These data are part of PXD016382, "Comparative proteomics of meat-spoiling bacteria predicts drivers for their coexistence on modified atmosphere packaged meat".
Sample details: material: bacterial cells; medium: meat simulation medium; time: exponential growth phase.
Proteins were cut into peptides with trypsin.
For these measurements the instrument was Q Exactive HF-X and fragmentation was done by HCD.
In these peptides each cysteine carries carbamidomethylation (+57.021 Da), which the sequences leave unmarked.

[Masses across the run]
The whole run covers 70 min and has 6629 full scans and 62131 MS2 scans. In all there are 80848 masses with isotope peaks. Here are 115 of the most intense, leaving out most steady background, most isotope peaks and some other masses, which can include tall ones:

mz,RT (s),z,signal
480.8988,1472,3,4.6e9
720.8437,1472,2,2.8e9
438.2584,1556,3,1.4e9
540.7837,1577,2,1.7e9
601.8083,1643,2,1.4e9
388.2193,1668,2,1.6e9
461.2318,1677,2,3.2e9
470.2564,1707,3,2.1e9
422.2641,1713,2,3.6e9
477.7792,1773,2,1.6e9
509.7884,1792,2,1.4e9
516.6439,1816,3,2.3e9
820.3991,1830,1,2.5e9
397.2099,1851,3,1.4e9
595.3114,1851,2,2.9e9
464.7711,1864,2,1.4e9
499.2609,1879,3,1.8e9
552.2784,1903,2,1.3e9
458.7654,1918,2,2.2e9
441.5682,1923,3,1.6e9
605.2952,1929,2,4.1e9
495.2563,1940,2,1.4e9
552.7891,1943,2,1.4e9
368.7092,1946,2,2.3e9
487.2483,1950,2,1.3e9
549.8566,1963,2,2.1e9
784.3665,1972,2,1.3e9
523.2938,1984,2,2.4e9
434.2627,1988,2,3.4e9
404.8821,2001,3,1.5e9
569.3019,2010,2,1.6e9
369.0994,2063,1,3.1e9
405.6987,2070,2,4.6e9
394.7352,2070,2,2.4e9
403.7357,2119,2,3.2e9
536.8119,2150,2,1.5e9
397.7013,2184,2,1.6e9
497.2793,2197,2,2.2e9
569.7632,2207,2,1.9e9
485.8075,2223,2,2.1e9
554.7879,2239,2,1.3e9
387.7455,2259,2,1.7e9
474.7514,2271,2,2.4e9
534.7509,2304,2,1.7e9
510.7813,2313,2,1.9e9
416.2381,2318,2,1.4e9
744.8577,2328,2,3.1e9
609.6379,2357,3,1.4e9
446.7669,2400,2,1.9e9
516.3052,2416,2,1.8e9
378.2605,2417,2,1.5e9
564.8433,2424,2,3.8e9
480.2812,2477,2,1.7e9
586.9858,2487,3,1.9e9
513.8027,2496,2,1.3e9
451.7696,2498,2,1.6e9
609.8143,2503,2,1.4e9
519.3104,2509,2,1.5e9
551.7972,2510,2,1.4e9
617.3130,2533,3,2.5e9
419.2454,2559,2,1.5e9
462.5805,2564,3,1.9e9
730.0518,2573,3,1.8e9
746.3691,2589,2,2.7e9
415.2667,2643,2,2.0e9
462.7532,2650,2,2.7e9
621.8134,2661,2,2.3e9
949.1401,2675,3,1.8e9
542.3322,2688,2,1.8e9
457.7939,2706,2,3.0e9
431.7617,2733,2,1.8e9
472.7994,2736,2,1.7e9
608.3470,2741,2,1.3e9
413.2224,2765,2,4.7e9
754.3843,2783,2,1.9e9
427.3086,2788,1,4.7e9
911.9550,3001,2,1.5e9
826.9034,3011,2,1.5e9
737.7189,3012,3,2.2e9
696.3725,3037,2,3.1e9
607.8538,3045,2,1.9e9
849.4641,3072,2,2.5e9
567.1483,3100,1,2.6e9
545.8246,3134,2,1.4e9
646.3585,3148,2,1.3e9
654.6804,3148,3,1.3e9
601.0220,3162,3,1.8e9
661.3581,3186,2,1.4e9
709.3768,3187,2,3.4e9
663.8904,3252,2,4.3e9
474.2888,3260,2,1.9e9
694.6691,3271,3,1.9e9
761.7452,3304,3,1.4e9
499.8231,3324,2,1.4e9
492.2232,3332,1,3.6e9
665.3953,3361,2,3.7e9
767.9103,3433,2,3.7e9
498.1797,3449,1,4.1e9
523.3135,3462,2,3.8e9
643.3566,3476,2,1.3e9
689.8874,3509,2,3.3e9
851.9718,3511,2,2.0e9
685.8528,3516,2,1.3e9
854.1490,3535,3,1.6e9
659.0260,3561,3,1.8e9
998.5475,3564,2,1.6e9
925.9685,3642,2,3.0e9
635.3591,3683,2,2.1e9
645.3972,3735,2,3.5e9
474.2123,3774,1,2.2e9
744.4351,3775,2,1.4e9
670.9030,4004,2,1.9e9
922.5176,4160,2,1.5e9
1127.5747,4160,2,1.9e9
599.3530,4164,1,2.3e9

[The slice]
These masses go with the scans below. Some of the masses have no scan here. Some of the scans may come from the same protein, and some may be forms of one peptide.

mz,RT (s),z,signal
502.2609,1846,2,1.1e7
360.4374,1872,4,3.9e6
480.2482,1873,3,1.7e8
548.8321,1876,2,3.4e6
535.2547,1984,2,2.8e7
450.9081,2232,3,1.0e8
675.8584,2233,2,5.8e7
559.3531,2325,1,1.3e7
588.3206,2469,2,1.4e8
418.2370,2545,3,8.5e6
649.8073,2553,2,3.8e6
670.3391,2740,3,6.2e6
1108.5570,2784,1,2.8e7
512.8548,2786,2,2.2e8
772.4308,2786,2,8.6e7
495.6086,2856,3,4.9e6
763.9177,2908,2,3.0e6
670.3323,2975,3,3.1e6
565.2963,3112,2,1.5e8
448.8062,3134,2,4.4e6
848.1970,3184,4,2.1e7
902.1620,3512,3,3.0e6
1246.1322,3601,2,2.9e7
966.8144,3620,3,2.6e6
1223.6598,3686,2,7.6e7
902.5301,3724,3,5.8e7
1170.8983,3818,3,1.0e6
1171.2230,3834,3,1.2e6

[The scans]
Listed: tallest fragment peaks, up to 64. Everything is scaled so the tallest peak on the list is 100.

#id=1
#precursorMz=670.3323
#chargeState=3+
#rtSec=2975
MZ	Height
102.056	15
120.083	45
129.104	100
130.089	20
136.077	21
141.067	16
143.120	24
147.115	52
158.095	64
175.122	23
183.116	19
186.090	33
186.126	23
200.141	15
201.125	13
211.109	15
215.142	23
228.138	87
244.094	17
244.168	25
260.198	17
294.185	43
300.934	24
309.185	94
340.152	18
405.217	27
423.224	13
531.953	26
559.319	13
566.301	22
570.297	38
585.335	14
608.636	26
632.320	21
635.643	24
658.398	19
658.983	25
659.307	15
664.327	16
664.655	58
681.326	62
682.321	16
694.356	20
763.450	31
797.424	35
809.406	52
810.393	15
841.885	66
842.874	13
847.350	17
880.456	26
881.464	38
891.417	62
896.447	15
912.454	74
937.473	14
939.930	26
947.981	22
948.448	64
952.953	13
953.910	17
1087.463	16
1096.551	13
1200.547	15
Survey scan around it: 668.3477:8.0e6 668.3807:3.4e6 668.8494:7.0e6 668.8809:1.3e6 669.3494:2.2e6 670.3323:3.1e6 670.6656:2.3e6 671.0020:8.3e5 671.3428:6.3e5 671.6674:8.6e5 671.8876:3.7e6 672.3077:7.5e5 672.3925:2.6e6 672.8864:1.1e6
Top hit: NAN[Deamidated]DSRVEEALKDVYER 0.85
Protein: DNA-directed RNA polymerase subunit beta (rpoB, A0AAW9JRT0)
Peak labels: E immonium (102.056); Y immonium (136.077); a2 (158.095); y1 (175.122); b2 (186.090); y6²⁺ (405.217); y4 (566.301); y14³⁺ (570.297); y15³⁺ (608.636); y16³⁺ (632.320); precursor-H2O³⁺ (664.327); precursor-NH3³⁺ (664.655); y5 (681.326); y13²⁺ (797.424); y15²⁺ (912.454); y16²⁺ (947.981); b10 (1087.463); b11 (1200.547)

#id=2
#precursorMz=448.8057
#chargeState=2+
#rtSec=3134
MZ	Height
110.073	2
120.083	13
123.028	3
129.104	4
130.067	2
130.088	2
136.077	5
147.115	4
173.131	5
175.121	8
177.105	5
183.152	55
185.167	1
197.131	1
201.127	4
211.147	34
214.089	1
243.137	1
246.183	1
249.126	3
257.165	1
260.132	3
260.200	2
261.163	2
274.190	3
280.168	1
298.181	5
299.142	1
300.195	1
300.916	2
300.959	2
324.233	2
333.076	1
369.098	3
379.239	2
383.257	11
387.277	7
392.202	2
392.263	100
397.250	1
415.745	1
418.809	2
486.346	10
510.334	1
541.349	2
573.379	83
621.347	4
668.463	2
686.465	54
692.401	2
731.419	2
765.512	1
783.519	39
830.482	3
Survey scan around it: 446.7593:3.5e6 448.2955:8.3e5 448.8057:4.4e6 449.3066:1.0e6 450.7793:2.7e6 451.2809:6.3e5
Top hit: IPLSVLVR 0.99
Protein: DNA-directed RNA polymerase subunit beta (rpoB, A0AAW9JRT0)
Peak labels: int(LS-CO) (173.131); y1 (175.121); a2 (183.152); int(LS) (201.127); b2 (211.147); y2-NH3 (257.165); y2 (274.190); int(PLS-H2O) (280.168); int(PLS) (298.181); int(LSV) (300.195); b3 (324.233); y7-H2O²⁺ (383.257); y3 (387.277); y7²⁺ (392.263); int(PLSV) (397.250); y4 (486.346); b5 (510.334); y5 (573.379); y6 (686.465); y7-H2O (765.512); y7 (783.519)

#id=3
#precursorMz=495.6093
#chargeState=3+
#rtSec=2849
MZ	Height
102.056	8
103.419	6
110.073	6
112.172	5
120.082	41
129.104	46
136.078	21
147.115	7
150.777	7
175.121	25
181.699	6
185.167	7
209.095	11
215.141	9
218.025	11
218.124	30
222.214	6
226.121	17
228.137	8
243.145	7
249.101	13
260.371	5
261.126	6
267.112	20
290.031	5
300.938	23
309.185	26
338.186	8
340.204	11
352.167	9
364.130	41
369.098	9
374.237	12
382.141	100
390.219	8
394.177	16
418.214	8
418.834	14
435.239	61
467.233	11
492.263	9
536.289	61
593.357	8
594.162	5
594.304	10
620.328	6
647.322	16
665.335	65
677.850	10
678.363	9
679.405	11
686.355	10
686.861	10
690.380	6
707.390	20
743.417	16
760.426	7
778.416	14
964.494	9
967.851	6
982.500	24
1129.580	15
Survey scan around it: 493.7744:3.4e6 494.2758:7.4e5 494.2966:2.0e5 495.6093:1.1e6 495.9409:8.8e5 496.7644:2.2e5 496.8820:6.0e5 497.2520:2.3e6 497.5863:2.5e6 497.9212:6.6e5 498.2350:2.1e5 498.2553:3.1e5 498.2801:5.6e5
Top hit: INKFGFIETPYR 0.99
Protein: DNA-directed RNA polymerase subunit beta (rpoB, A0AAW9JRT0)
Peak labels: E immonium (102.056); F immonium (120.082); Y immonium (136.078); y1 (175.121); y3²⁺ (218.124); b2 (228.137); int(NK) (243.145); int(PY) (261.126); y2 (338.186); int(FGF) (352.167); int(NKF) (390.219); y3-NH3 (418.214); y3 (435.239); y4 (536.289); y10-H2O²⁺ (620.328); y5-H2O (647.322); y5 (665.335); y11-NH3²⁺ (677.850); a6 (679.405); y11²⁺ (686.355); y11²⁺+i (686.861); b6 (707.390); y6 (778.416); y8-H2O (964.494); y8 (982.500); y9 (1129.580)

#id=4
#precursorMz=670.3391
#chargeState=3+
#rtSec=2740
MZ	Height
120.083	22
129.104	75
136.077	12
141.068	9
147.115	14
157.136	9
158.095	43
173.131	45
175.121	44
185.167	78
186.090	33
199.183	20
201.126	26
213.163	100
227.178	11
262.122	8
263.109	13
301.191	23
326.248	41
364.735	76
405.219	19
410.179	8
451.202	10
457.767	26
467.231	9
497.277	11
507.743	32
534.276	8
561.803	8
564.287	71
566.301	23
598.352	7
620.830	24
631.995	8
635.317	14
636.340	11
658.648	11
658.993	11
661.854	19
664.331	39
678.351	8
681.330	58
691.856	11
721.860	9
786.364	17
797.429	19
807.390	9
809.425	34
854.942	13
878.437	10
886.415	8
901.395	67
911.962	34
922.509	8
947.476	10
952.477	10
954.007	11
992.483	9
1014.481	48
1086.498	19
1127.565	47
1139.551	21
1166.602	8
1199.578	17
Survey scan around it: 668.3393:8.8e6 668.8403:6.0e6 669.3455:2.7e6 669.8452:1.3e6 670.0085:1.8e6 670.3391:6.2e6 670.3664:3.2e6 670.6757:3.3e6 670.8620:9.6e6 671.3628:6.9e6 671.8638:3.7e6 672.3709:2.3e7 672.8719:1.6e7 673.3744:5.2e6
Top hit: NANDSRVEEALKDVYER isolated at M+1 0.99
Protein: DNA-directed RNA polymerase subunit beta (rpoB, A0AAW9JRT0)
Peak labels: Y immonium (136.077); a2 (158.095); y1 (175.121); b2 (186.090); y6²⁺ (405.219); y3 (467.231); y8²⁺ (497.277); y9²⁺ (561.803); y4 (566.301); y16³⁺ (631.995); y5 (681.330); b13²⁺ (721.860); y13²⁺ (797.429); y6 (809.425); y14²⁺ (854.942); b8 (886.415); y15²⁺ (911.962); y7 (922.509); y16²⁺ (947.476); b10 (1086.498); b11 (1199.578)

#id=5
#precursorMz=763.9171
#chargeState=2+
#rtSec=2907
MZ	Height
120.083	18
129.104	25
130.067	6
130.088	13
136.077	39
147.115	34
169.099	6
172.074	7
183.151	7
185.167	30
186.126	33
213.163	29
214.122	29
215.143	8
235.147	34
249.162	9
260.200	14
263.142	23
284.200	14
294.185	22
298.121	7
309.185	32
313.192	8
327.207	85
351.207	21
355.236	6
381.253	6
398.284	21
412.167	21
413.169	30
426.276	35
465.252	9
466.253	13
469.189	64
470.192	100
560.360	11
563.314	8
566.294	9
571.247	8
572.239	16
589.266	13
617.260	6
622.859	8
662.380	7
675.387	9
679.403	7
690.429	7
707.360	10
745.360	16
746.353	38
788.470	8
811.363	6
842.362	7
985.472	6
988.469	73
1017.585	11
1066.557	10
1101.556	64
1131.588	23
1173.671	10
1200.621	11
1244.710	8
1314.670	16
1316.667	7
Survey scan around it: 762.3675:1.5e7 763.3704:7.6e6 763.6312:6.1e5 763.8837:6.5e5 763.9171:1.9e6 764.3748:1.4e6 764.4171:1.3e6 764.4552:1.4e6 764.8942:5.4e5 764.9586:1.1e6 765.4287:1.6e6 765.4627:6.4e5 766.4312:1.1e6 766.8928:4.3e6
Top hit: IVNVIGN[Ammonia-loss]GDVSTDIK 0.70
Protein: DNA-directed RNA polymerase subunit beta (rpoB, A0AAW9JRT0), if the peptide is right
Peak labels: y1-H2O (129.104); y1-NH3 (130.088); y1 (147.115); a2 (185.167); b2 (213.163); y2 (260.200); int(VNV) (313.192); b3 (327.207); a4 (398.284); b4 (426.276); y5 (563.314); y6 (662.380); b7-H2O (675.387); y10 (988.469); y11 (1101.556); y12 (1200.621); y13 (1314.670)

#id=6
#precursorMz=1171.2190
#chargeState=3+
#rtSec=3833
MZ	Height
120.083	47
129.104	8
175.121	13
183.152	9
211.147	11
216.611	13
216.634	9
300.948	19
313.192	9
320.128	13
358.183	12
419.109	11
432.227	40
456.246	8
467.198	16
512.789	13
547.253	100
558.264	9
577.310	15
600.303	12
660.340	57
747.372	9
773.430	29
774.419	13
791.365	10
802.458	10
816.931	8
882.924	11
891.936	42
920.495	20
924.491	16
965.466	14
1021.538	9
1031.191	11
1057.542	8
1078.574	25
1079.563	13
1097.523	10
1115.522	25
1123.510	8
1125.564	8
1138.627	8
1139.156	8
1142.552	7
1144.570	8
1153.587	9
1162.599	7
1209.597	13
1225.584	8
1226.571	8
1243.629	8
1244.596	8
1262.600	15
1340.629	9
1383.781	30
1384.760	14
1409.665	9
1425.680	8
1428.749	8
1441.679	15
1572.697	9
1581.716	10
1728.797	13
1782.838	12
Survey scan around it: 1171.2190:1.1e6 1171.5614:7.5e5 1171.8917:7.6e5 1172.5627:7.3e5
Top hit: ETGEVKDQEVFFGDFPLM[Oxidation]TDMGTFIIN[Deamidated]GAER isolated at M+1 0.45
Protein: DNA-directed RNA polymerase subunit beta (rpoB, A0AAW9JRT0), if the peptide is right
Peak labels: F immonium (120.083); y1 (175.121); int(PL-CO) (183.152); int(PL) (211.147); y4²⁺ (216.611); int(FGD) (320.128); int(PLM[Oxidation]) (358.183); y4 (432.227); int(FFGD) (467.198); y5 (547.253); b10²⁺ (558.264); y6 (660.340); y7 (773.430); b14²⁺ (791.365); y16-H2O²⁺ (882.924); y16²⁺ (891.936); y8 (920.495); y17²⁺ (965.466); y9 (1021.538); y10 (1078.574); b10-H2O (1097.523); b10 (1115.522); y11 (1209.597); b11-H2O (1244.596); b11 (1262.600); b12 (1409.665); y13 (1425.680); y14 (1572.697); b14 (1581.716); b15 (1728.797); y16 (1782.838)

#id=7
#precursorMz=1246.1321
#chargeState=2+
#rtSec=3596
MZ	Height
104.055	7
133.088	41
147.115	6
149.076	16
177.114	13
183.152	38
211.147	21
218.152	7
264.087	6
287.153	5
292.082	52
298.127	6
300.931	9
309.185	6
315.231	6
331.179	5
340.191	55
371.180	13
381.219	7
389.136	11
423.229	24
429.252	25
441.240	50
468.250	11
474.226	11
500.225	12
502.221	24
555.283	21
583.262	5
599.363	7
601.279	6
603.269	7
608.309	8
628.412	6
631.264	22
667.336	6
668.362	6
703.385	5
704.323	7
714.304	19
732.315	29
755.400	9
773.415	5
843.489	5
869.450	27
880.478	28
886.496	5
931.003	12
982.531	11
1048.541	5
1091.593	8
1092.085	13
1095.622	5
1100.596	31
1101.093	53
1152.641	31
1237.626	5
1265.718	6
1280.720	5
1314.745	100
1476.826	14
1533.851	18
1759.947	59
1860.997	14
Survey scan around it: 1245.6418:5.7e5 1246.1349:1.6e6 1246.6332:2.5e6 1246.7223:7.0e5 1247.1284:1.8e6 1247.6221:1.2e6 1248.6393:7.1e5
Top hit: MCPIETPEGPNIGLINSLSSYAK 0.99
Protein: DNA-directed RNA polymerase subunit beta (rpoB, A0AAW9JRT0)
Peak labels: M immonium (104.055); y1 (147.115); int(PI-CO) (183.152); int(PI) (211.147); y2 (218.152); a2 (264.087); b2 (292.082); int(PIE) (340.191); int(CPI) (371.180); y3 (381.219); b3 (389.136); int(PIET) (441.240); y4 (468.250); a4 (474.226); int(CPIE) (500.225); b4 (502.221); y5 (555.283); a5 (603.269); int(PEGPNI) (608.309); b5 (631.264); int(PIETPE) (667.336); y6 (668.362); a6 (704.323); b6-H2O (714.304); b6 (732.315); y7 (755.400); y8 (869.450); y17²⁺ (880.478); y18²⁺ (931.003); y9 (982.531); y21-H2O²⁺ (1091.593); y21-NH3²⁺ (1092.085); y10 (1095.622); y21²⁺ (1100.596); y21²⁺+i (1101.093); y11 (1152.641); precursor-NH3²⁺ (1237.626); y12 (1265.718); y14 (1476.826); y15 (1533.851); y17 (1759.947); y18 (1860.997)

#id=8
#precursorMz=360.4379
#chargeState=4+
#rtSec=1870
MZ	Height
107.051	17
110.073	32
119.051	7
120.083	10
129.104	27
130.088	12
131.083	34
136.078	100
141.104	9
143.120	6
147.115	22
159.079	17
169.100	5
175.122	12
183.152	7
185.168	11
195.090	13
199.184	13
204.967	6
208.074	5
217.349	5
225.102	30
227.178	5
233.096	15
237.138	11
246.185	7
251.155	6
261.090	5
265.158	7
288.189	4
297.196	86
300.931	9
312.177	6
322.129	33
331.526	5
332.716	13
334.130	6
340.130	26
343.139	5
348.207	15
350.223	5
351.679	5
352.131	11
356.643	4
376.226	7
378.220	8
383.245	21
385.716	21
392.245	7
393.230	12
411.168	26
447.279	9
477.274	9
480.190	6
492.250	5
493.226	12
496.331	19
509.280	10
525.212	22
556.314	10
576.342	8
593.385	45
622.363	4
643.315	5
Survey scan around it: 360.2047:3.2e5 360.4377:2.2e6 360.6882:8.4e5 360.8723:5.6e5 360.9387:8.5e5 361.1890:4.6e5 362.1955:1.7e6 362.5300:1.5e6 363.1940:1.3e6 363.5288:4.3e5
Top hit: SHDANYSAPLHVK 0.99
Protein: DNA-directed RNA polymerase subunit beta (rpoB, A0AAW9JRT0)
Peak labels: H immonium (110.073); y1-H2O (129.104); y1-NH3 (130.088); int(SA-CO) (131.083); Y immonium (136.078); int(AP-CO) (141.104); y1 (147.115); int(SA) (159.079); int(AP) (169.100); b2 (225.102); int(HV) (237.138); y2 (246.185); y7³⁺ (251.155); y5²⁺ (297.196); y6²⁺ (332.716); b3 (340.130); int(PLH) (348.207); int(LHV) (350.223); y3 (383.245); b4 (411.168); int(PLHV) (447.279); y4 (496.331); b5 (525.212); y5 (593.385)

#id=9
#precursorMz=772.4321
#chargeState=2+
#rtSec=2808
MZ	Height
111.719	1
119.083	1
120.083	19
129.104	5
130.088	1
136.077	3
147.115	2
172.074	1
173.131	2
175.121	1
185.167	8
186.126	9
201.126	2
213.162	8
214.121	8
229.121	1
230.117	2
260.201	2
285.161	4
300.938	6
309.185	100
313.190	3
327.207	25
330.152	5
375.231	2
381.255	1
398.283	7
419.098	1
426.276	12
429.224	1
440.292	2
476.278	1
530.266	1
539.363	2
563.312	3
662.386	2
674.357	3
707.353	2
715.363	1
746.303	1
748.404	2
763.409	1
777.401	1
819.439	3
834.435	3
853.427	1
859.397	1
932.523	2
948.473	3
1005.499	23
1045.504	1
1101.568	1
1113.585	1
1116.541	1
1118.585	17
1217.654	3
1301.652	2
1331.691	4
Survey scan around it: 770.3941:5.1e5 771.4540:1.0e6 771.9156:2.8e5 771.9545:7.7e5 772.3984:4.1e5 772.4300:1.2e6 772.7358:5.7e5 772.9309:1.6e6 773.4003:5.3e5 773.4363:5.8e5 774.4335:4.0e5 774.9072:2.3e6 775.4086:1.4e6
Top hit: IVNVIGNGDVSTDIK 0.99
Protein: DNA-directed RNA polymerase subunit beta (rpoB, A0AAW9JRT0)
Peak labels: y1-H2O (129.104); y1-NH3 (130.088); y1 (147.115); a2 (185.167); b2 (213.162); y2 (260.201); int(IGN) (285.161); int(VNV) (313.190); b3 (327.207); y3 (375.231); a4 (398.283); b4 (426.276); y4 (476.278); b5 (539.363); y5 (563.312); y6 (662.386); y7 (777.401); y8 (834.435); y9 (948.473); y10 (1005.499); y11-NH3 (1101.568); y11 (1118.585); y12 (1217.654); y13 (1331.691)

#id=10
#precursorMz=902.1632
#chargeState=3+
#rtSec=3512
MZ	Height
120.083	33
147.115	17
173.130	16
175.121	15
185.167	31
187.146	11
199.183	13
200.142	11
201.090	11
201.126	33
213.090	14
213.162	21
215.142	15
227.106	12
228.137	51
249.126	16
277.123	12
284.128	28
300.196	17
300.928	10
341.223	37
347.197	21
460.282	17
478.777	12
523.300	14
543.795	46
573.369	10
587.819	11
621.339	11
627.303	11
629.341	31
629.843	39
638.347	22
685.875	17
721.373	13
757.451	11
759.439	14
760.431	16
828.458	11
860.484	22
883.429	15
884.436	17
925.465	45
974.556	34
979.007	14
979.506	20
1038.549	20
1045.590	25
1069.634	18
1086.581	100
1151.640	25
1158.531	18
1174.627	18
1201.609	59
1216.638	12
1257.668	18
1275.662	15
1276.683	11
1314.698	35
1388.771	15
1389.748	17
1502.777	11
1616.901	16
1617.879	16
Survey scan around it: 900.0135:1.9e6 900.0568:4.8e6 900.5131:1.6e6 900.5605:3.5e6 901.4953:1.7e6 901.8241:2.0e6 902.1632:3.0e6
Top hit: TRLFNQTLAETLIDPETGEIIAEK isolated at M+2 0.99
Protein: DNA-directed RNA polymerase subunit beta (rpoB, A0AAW9JRT0)
Peak labels: F immonium (120.083); y1 (147.115); int(TL-CO) (187.146); int(AE) (201.090); int(DP) (213.090); int(TL) (215.142); int(PE) (227.106); y3 (347.197); y4 (460.282); b8-H2O²⁺ (478.777); b9²⁺ (523.300); y10²⁺ (543.795); y5 (573.369); b10²⁺ (587.819); int(PETGEI) (627.303); b11-H2O²⁺ (629.341); b11-H2O²⁺+i (629.843); b11²⁺ (638.347); y7 (759.439); y8 (860.484); b8 (974.556); b9 (1045.590); y10 (1086.581); b10 (1174.627); y11 (1201.609); b11-H2O (1257.668); y12 (1314.698); b12 (1388.771)

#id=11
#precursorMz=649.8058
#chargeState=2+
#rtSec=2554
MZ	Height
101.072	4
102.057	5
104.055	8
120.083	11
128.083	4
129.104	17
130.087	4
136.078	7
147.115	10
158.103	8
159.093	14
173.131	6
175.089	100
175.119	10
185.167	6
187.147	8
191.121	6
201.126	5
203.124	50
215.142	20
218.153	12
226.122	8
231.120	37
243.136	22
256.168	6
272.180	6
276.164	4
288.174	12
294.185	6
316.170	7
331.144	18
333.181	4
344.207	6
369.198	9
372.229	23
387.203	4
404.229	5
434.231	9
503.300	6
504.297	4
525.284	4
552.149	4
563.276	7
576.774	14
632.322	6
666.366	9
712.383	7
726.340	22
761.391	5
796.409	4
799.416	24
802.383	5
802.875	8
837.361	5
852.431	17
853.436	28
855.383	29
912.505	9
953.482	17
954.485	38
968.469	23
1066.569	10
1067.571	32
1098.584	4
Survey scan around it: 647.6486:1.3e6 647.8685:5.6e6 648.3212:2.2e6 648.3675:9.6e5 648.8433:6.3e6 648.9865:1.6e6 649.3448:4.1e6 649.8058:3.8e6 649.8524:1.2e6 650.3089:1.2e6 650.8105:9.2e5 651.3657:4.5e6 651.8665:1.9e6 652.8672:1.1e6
Top hit: GAW[Oxidation]LEYETDAK 0.70
Protein: DNA-directed RNA polymerase subunit beta (rpoB, A0AAW9JRT0), if the peptide is right
Peak labels: a2 (101.072); E immonium (102.057); y1-H2O (129.104); y1-NH3 (130.087); Y immonium (136.078); y1 (147.115); W immonium (159.093); y2-NH3 (201.126); y2 (218.153); b3 (331.144); y3 (333.181); y4 (434.231); y5 (563.276); y9-H2O²⁺ (576.774); y6 (726.340); y7 (855.383); y8 (968.469)

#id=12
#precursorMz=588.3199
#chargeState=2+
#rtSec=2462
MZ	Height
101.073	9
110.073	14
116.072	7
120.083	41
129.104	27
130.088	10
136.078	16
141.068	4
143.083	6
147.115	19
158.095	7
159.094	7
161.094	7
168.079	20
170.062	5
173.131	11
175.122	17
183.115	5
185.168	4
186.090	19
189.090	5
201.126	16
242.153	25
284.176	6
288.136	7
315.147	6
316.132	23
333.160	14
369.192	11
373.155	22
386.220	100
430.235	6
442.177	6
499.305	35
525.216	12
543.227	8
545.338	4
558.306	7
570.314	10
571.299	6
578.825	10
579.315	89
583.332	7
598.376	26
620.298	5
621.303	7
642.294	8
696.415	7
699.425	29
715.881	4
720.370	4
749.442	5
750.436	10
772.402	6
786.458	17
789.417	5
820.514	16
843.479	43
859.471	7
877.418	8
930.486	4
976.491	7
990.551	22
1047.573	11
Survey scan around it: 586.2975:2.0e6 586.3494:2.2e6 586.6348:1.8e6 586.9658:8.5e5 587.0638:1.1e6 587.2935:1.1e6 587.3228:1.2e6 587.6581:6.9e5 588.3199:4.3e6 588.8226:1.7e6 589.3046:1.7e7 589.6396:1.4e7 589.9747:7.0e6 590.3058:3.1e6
Top hit: QGFGSTVIPNR 0.99
Protein: DNA-directed RNA polymerase subunit beta (rpoB, A0AAW9JRT0)
Peak labels: a1 (101.073); F immonium (120.083); a2 (158.095); int(ST-CO) (161.094); b2-H2O (168.079); int(TV-CO) (173.131); y1 (175.122); int(TV-H2O) (183.115); b2 (186.090); int(ST) (189.090); int(TV) (201.126); b3-H2O (315.147); b3-NH3 (316.132); b3 (333.160); y3-NH3 (369.192); b4-NH3 (373.155); y3 (386.220); y4 (499.305); precursor-H2O²⁺ (579.315); y5 (598.376); y6 (699.425); b8-H2O (772.402); y7 (786.458); y8 (843.479); y9 (990.551); y10 (1047.573)

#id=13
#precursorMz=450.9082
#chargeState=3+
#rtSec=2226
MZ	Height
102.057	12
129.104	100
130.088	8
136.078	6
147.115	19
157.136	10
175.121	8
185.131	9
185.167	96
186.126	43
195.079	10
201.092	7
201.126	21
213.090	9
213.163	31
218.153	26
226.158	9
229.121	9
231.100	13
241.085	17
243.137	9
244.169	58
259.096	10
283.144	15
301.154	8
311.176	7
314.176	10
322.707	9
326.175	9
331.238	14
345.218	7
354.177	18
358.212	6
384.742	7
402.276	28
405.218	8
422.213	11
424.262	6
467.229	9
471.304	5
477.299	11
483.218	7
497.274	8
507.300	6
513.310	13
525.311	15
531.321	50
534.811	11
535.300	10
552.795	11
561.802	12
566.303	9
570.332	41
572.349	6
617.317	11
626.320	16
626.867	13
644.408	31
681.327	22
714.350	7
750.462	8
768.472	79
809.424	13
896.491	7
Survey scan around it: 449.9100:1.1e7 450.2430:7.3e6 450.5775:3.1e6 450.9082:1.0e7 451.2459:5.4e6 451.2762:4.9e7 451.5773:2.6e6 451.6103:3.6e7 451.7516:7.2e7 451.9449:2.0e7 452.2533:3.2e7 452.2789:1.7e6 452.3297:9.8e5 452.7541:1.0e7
Relative to scan 1, this peptide measures about 658.27 Da lighter. Recurring here: scan 1's y1, y4, y5 and y6²⁺.
Top hit: VEEALKDVYER 0.90
Protein: DNA-directed RNA polymerase subunit beta (rpoB, A0AAW9JRT0)
Peak labels: E immonium (102.057); Y immonium (136.078); y1 (175.121); a2 (201.126); b2 (229.121); y6²⁺ (405.218); y3 (467.229); y8²⁺ (497.274); y9-H2O²⁺ (552.795); y9²⁺ (561.802); y4 (566.303); y10-H2O²⁺ (617.317); y10²⁺ (626.320); y5 (681.327); y6 (809.424)

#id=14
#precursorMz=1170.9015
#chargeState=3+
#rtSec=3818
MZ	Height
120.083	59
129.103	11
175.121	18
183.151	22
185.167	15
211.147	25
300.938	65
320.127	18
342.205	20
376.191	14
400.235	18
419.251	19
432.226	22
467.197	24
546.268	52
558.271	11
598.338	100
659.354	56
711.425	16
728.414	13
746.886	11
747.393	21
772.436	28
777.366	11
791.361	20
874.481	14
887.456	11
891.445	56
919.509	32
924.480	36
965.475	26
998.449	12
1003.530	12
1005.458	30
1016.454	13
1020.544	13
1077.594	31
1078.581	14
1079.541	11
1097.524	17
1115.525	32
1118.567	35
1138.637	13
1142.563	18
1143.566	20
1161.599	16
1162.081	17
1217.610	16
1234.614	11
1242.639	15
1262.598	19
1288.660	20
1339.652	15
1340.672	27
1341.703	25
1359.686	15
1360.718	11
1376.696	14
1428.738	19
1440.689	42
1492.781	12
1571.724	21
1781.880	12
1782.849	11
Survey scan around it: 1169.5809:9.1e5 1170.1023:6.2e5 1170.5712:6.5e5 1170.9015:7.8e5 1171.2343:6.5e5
Top hit: ETGEVKDQEVFFGDFPLMTDM[Oxidation]GTFIINGAER isolated at M+1 0.99
Protein: DNA-directed RNA polymerase subunit beta (rpoB, A0AAW9JRT0)
Peak labels: F immonium (120.083); y1 (175.121); int(FGD) (320.127); int(EVF) (376.191); y4 (432.226); int(FFGD) (467.197); y5 (546.268); b10²⁺ (558.271); y6 (659.354); y7 (772.436); y14-H2O²⁺ (777.366); b14²⁺ (791.361); y16²⁺ (891.445); y8 (919.509); b9-H2O (998.449); y9-NH3 (1003.530); b9 (1016.454); y9 (1020.544); y10 (1077.594); b10-H2O (1097.524); b10 (1115.525); a11 (1234.614); b11 (1262.598); y12 (1339.652); y13-CH4SO (1376.696); y13 (1440.689); y14 (1571.724); y16 (1781.880)

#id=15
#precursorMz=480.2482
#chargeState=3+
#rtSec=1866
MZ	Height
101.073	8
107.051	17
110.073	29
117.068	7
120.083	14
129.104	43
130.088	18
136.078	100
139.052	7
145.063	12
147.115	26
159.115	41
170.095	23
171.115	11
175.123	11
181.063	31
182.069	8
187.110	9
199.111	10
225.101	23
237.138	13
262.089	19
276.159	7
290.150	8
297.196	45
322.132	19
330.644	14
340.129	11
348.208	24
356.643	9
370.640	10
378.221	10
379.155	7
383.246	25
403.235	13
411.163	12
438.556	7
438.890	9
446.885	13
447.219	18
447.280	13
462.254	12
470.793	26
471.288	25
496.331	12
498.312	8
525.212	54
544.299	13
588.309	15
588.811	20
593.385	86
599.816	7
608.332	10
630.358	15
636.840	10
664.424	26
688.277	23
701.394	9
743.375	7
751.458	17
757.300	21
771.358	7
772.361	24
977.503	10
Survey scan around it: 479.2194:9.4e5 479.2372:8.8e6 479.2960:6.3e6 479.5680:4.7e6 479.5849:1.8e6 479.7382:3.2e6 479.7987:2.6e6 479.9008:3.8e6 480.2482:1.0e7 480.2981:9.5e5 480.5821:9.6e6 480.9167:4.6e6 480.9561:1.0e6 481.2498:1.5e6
Same neutral mass as scan 8, at another charge and at about the same time. The peaks in common include scan 8's b3, b4, b5, y1, y3, y4, y5 and y5²⁺.
Top hit: SHDANYSAPLHVK 0.99
Protein: DNA-directed RNA polymerase subunit beta (rpoB, A0AAW9JRT0)
Peak labels: H immonium (110.073); y1-H2O (129.104); y1-NH3 (130.088); Y immonium (136.078); y1 (147.115); b2 (225.101); int(HV) (237.138); y5²⁺ (297.196); b3 (340.129); int(PLH) (348.208); b7-H2O²⁺ (379.155); y3 (383.246); b4 (411.163); int(PLHV) (447.280); y4 (496.331); b5 (525.212); y5 (593.385); y6 (664.424); b6 (688.277); y7 (751.458); b7-H2O (757.300)

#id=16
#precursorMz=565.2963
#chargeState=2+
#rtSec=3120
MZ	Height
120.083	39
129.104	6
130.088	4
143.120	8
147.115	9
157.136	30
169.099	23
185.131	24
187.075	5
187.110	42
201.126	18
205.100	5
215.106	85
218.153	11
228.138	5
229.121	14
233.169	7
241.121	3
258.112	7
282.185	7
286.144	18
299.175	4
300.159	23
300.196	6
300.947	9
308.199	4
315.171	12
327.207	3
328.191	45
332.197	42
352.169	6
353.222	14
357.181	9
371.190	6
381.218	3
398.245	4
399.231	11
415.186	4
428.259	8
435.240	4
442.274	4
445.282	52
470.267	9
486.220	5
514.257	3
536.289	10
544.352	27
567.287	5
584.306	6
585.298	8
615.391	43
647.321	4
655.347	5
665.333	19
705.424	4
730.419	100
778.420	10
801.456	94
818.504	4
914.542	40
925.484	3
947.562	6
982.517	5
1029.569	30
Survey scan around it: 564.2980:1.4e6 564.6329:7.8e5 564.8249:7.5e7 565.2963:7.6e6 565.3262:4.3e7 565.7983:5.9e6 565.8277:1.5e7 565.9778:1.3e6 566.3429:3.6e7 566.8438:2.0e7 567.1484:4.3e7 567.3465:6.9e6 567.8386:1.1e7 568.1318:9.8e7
Compared with scan 3, the neutral mass is about 355.23 Da lighter. Shared peaks include scan 3's y3, y4, y5, y6 and y8. Shifted by that mass: scan 3's b6 to 352.169 (b3 here).
Top hit: FGFIETPYR 0.90
Protein: DNA-directed RNA polymerase subunit beta (rpoB, A0AAW9JRT0)
Peak labels: F immonium (120.083); b2 (205.100); b3 (352.169); y3 (435.240); y4 (536.289); y5-H2O (647.321); y5 (665.333); y6 (778.420); y7 (925.484); y8 (982.517)

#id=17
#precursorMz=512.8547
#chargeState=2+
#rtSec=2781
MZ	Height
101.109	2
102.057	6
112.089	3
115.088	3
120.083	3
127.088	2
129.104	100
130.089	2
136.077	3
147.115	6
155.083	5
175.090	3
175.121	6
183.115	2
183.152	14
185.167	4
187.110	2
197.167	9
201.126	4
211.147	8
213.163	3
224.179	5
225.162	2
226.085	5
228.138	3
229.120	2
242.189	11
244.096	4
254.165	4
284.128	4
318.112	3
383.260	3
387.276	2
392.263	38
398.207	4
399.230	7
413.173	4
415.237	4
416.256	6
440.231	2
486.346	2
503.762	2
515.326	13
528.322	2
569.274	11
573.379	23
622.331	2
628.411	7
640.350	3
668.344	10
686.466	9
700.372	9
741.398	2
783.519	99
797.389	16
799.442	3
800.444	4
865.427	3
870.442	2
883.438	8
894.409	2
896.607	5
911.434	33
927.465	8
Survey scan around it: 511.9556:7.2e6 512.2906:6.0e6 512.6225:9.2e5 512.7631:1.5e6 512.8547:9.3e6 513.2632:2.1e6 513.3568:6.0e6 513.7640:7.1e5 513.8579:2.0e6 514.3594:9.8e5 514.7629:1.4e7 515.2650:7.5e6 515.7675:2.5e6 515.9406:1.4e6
Relative to scan 2, this peptide measures about 128.10 Da heavier. The peaks in common include scan 2's y1, y3, y4, y5, y6, y7 and y7²⁺.
Top hit: KIPLSVLVR 0.99
Protein: DNA-directed RNA polymerase subunit beta (rpoB, A0AAW9JRT0)
Peak labels: a1 (101.109); R-NH3 immonium (112.089); y1 (175.121); b2-H2O (224.179); b2-NH3 (225.162); b2 (242.189); y7-H2O²⁺ (383.260); y3 (387.276); y7²⁺ (392.263); y4 (486.346); y5 (573.379); y6 (686.466); y7 (783.519); y8 (896.607)

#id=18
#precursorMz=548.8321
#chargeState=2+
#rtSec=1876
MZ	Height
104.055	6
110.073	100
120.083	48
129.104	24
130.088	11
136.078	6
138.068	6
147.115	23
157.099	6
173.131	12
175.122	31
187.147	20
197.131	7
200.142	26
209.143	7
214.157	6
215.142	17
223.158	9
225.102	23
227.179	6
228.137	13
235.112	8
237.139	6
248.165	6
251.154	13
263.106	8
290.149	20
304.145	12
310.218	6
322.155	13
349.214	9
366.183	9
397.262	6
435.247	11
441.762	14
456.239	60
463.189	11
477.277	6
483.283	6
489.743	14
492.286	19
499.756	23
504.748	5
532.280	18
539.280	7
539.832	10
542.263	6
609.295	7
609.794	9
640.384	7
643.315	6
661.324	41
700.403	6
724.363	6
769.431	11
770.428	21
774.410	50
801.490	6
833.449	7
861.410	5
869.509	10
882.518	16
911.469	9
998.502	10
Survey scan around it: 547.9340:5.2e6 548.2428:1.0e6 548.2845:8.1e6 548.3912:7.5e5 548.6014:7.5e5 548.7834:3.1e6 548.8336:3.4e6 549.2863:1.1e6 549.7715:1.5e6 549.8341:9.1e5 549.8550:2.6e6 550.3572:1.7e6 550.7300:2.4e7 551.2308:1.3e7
Top hit: LTLEKDLHK 0.95
Protein: DNA-directed RNA polymerase subunit beta (rpoB, A0AAW9JRT0)
Peak labels: H immonium (110.073); y1-H2O (129.104); y1-NH3 (130.088); y1 (147.115); a2 (187.147); b2-H2O (197.131); b2 (215.142); b3-H2O (310.218); int(DLH) (366.183); y3 (397.262); y7²⁺ (441.762); y8-H2O²⁺ (483.283); y8²⁺ (492.286); y5 (640.384); b6 (700.403); y6 (769.431); y7 (882.518)

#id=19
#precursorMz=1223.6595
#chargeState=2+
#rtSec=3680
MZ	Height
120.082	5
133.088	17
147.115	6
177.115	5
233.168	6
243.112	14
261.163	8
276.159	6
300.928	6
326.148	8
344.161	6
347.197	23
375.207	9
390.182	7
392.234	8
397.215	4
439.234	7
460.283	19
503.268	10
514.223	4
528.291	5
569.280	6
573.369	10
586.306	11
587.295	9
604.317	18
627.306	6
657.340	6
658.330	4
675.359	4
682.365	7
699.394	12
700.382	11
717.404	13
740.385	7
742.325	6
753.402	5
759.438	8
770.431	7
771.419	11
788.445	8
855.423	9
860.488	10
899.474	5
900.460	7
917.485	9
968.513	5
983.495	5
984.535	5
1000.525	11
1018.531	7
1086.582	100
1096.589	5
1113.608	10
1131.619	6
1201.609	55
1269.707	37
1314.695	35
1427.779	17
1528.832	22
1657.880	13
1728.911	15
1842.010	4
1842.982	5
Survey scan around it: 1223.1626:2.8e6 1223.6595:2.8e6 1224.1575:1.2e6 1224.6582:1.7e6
Top hit: LFNQTLAETLIDPETGEIIAEK isolated at M+1 0.99
Protein: DNA-directed RNA polymerase subunit beta (rpoB, A0AAW9JRT0)
Peak labels: F immonium (120.082); y1 (147.115); a2 (233.168); int(NQ) (243.112); b2 (261.163); y2 (276.159); int(NQT-H2O) (326.148); int(NQT) (344.161); y3 (347.197); b3 (375.207); int(FNQ) (390.182); y4 (460.283); b4 (503.268); int(PETGE) (514.223); y5 (573.369); b5-H2O (586.306); b5-NH3 (587.295); b5 (604.317); int(PETGEI) (627.306); b6-H2O (699.394); b6-NH3 (700.382); b6 (717.404); y7 (759.438); b7-H2O (770.431); b7-NH3 (771.419); b7 (788.445); y8 (860.488); b8-H2O (899.474); b8-NH3 (900.460); b8 (917.485); b9-H2O (1000.525); b9 (1018.531); y10 (1086.582); b10-H2O (1113.608); b10 (1131.619); y11 (1201.609); y12 (1314.695); y13 (1427.779); y14 (1528.832); y15 (1657.880); y16 (1728.911); y17 (1842.010)

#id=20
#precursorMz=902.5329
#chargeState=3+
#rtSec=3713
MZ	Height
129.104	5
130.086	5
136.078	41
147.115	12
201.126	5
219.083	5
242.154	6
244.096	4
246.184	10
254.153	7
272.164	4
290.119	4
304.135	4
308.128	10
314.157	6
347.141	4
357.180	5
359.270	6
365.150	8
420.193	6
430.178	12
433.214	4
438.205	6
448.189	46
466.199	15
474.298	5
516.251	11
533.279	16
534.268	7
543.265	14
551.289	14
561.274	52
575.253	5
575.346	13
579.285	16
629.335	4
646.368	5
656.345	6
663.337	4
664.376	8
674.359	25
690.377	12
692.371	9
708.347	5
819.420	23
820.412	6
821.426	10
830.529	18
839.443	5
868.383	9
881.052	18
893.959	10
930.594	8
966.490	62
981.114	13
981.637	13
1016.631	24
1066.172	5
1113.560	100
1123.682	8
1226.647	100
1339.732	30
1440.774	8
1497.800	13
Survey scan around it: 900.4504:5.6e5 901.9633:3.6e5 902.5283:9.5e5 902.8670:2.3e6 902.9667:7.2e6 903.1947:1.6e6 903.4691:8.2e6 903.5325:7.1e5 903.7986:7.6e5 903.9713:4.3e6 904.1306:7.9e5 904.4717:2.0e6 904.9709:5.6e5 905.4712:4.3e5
Top hit: MSIQDVATVTPQQLINIRPVVAAIK 0.90
Protein: DNA-directed RNA polymerase subunit beta (rpoB, A0AAW9JRT0)
Peak labels: y1-H2O (129.104); y1-NH3 (130.086); y1 (147.115); b2 (219.083); b3-H2O (314.157); b5 (575.253); y15²⁺ (830.529); y16²⁺ (881.052); y17²⁺ (930.594); y18²⁺ (981.114); y19²⁺ (1016.631); y20²⁺ (1066.172); y21²⁺ (1123.682)
Probable second peptide in the scan: SGYGTILFFEDTDIVK/2 at m/z 902.96, with y2 (246.184); b3 (308.128); y3 (359.270); b4 (365.150); b5 (466.199); y4 (474.298); y5 (575.346); b6 (579.285); y6 (690.377); b7 (692.371); y7 (819.420); b8 (839.443); y8 (966.490); y9 (1113.560); y10 (1226.647); y11 (1339.732); y12 (1440.774); y13 (1497.800)

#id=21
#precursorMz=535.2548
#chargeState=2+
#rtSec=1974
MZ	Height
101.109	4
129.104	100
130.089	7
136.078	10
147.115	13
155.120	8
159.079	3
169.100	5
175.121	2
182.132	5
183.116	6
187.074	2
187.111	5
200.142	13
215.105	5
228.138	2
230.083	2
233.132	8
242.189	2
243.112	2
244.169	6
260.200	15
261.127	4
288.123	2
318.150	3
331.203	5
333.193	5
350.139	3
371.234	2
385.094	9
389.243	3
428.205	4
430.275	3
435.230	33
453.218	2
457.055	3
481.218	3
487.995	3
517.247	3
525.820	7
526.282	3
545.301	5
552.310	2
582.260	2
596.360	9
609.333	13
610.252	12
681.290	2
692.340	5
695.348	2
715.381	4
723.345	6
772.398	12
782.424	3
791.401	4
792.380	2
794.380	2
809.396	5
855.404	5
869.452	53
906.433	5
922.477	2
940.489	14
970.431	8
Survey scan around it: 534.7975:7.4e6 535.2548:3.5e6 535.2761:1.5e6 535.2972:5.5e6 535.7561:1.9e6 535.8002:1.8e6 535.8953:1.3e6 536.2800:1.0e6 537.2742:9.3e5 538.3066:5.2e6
Top hit: VDYM[Oxidation]DVSPK 0.99
Protein: DNA-directed RNA polymerase subunit beta (rpoB, A0AAW9JRT0)
Peak labels: K immonium (101.109); y1-H2O (129.104); y1-NH3 (130.089); Y immonium (136.078); y1 (147.115); a2 (187.111); b2 (215.105); y2 (244.169); y3 (331.203); y7²⁺ (428.205); y4 (430.275); y5 (545.301); y6 (692.340); y7-CH4SO (791.401); y7 (855.404); y8-CH4SO (906.433); y8 (970.431)
Probable second peptide in the scan: KAPYGYEIK/2 at m/z 534.80, with b2 (200.142); y2 (260.200); y3 (389.243); y4 (552.310); y5 (609.333); y6 (772.398); b7 (809.396); y7 (869.452); b8 (922.477); y8 (940.489)

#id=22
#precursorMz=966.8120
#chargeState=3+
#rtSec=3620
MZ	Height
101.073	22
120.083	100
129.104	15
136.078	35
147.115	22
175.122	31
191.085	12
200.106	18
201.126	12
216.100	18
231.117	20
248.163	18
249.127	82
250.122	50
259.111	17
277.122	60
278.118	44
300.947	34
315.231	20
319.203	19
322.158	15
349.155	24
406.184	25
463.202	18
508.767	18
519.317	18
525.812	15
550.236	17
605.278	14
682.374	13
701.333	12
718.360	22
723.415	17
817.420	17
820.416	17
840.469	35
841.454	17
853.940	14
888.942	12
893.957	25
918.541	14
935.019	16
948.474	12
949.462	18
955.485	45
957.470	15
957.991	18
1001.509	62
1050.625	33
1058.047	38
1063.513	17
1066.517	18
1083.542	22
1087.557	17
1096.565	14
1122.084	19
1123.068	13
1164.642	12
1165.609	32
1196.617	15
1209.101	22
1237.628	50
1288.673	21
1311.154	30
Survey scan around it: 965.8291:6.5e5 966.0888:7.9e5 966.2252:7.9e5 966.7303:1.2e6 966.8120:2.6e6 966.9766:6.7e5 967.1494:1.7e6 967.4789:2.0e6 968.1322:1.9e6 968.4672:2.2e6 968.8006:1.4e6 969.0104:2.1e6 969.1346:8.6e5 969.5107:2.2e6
Top hit: EFFGSSQLSQFMDQTNPLGELTHKR isolated at M+1 0.99
Protein: DNA-directed RNA polymerase subunit beta (rpoB, A0AAW9JRT0)
Peak labels: Q immonium (101.073); F immonium (120.083); y1 (175.122); int(LS) (201.126); int(SQ) (216.100); a2 (249.127); b2-H2O (259.111); b2 (277.122); b3-H2O (406.184); b4-H2O (463.202); y9²⁺ (525.812); b5-H2O (550.236); y14²⁺ (820.416); y7 (840.469); y15²⁺ (893.957); y16-NH3²⁺ (949.462); y16²⁺ (957.991); y17²⁺ (1001.509); y9 (1050.625); y18²⁺ (1058.047); y19²⁺ (1122.084); y10 (1164.642); y20²⁺ (1165.609); y21²⁺ (1209.101); y22²⁺ (1237.628); y23²⁺ (1311.154)

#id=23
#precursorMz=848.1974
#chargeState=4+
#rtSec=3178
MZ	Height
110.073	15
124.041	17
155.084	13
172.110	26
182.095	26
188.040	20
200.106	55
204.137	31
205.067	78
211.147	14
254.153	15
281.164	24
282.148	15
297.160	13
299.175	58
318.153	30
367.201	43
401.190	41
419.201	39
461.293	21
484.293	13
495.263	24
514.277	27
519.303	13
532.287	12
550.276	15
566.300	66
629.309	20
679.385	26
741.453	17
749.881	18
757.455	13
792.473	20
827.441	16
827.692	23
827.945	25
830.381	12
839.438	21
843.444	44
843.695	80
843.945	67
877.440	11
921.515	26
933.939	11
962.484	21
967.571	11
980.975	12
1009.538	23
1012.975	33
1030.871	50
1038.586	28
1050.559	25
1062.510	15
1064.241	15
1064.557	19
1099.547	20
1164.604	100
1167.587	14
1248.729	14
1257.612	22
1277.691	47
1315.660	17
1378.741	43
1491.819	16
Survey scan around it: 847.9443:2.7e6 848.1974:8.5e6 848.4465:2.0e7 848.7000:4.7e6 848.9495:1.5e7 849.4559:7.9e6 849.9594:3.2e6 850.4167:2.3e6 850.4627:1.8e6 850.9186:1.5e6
Top hit: QAVPLIHPQAPLVGTGM[Oxidation]EYISAHDSGAALICR isolated at M+1 0.90
Protein: DNA-directed RNA polymerase subunit beta (rpoB, A0AAW9JRT0)
Peak labels: H immonium (110.073); a2 (172.110); b2-H2O (182.095); b2 (200.106); y4²⁺ (281.164); b3-NH3 (282.148); int(PQA) (297.160); b3 (299.175); int(PLIH) (461.293); b10-H2O²⁺ (519.303); y10²⁺ (550.276); y12²⁺ (629.309); b7-H2O (741.453); precursor-H2O⁴⁺ (843.444); precursor-NH3⁴⁺ (843.695); precursor-NH3⁴⁺+i (843.945); y25³⁺ (877.440); y17²⁺ (933.939); y9 (962.484); y19-CH4SO²⁺ (980.975); y19²⁺ (1012.975); y29³⁺ (1030.871); b10-NH3 (1038.586); y20²⁺ (1062.510); y10 (1099.547); y22²⁺ (1167.587); b12-NH3 (1248.729); y12 (1257.612); y25²⁺ (1315.660)

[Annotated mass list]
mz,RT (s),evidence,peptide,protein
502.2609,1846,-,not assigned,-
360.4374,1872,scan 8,SHDANYSAPLHVK,rpoB
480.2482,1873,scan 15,SHDANYSAPLHVK,rpoB
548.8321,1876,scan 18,LTLEKDLHK,rpoB
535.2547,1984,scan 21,VDYM[Oxidation]DVSPK,rpoB
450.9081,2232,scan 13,VEEALKDVYER,rpoB
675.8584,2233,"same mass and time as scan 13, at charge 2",VEEALKDVYER,rpoB
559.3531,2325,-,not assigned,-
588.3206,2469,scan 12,QGFGSTVIPNR,rpoB
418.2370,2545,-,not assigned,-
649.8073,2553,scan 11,GAW[Oxidation]LEYETDAK (uncertain),"rpoB, if the peptide is right"
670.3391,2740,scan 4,NANDSRVEEALKDVYER isolated at M+1,rpoB
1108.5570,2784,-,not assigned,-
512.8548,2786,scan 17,KIPLSVLVR,rpoB
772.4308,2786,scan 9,IVNVIGNGDVSTDIK,rpoB
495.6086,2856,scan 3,INKFGFIETPYR,rpoB
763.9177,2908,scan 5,IVNVIGN[Ammonia-loss]GDVSTDIK (uncertain),"rpoB, if the peptide is right"
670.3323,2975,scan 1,NAN[Deamidated]DSRVEEALKDVYER,rpoB
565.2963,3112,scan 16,FGFIETPYR,rpoB
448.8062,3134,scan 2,IPLSVLVR,rpoB
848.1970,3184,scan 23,QAVPLIHPQAPLVGTGM[Oxidation]EYISAHDSGAALICR isolated at M+1,rpoB
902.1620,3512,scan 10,TRLFNQTLAETLIDPETGEIIAEK isolated at M+2,rpoB
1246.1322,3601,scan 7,MCPIETPEGPNIGLINSLSSYAK,rpoB
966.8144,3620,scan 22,EFFGSSQLSQFMDQTNPLGELTHKR isolated at M+1,rpoB
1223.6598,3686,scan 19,LFNQTLAETLIDPETGEIIAEK isolated at M+1,rpoB
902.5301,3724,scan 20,MSIQDVATVTPQQLINIRPVVAAIK,rpoB
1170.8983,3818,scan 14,ETGEVKDQEVFFGDFPLMTDM[Oxidation]GTFIINGAER isolated at M+1,rpoB
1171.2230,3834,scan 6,ETGEVKDQEVFFGDFPLM[Oxidation]TDMGTFIIN[Deamidated]GAER isolated at M+1 (only a guess),"rpoB, if the peptide is right"

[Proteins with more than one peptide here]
- Scans 1, 2, 3, 4, 7, 8, 9, 10, 12, 13, 14, 15, 16, 17, 18, 19, 20, 21, 22 and 23: 18 peptides of DNA-directed RNA polymerase subunit beta (rpoB, A0AAW9JRT0). These scans cover residues 86-98, 105-135, 159-169, 192-200, 222-247, 291-314, 367-381, 442-491, 521-555, 615-623 and 653-684 of its 1193 residues. Scans 5, 6 and 11 may belong here too.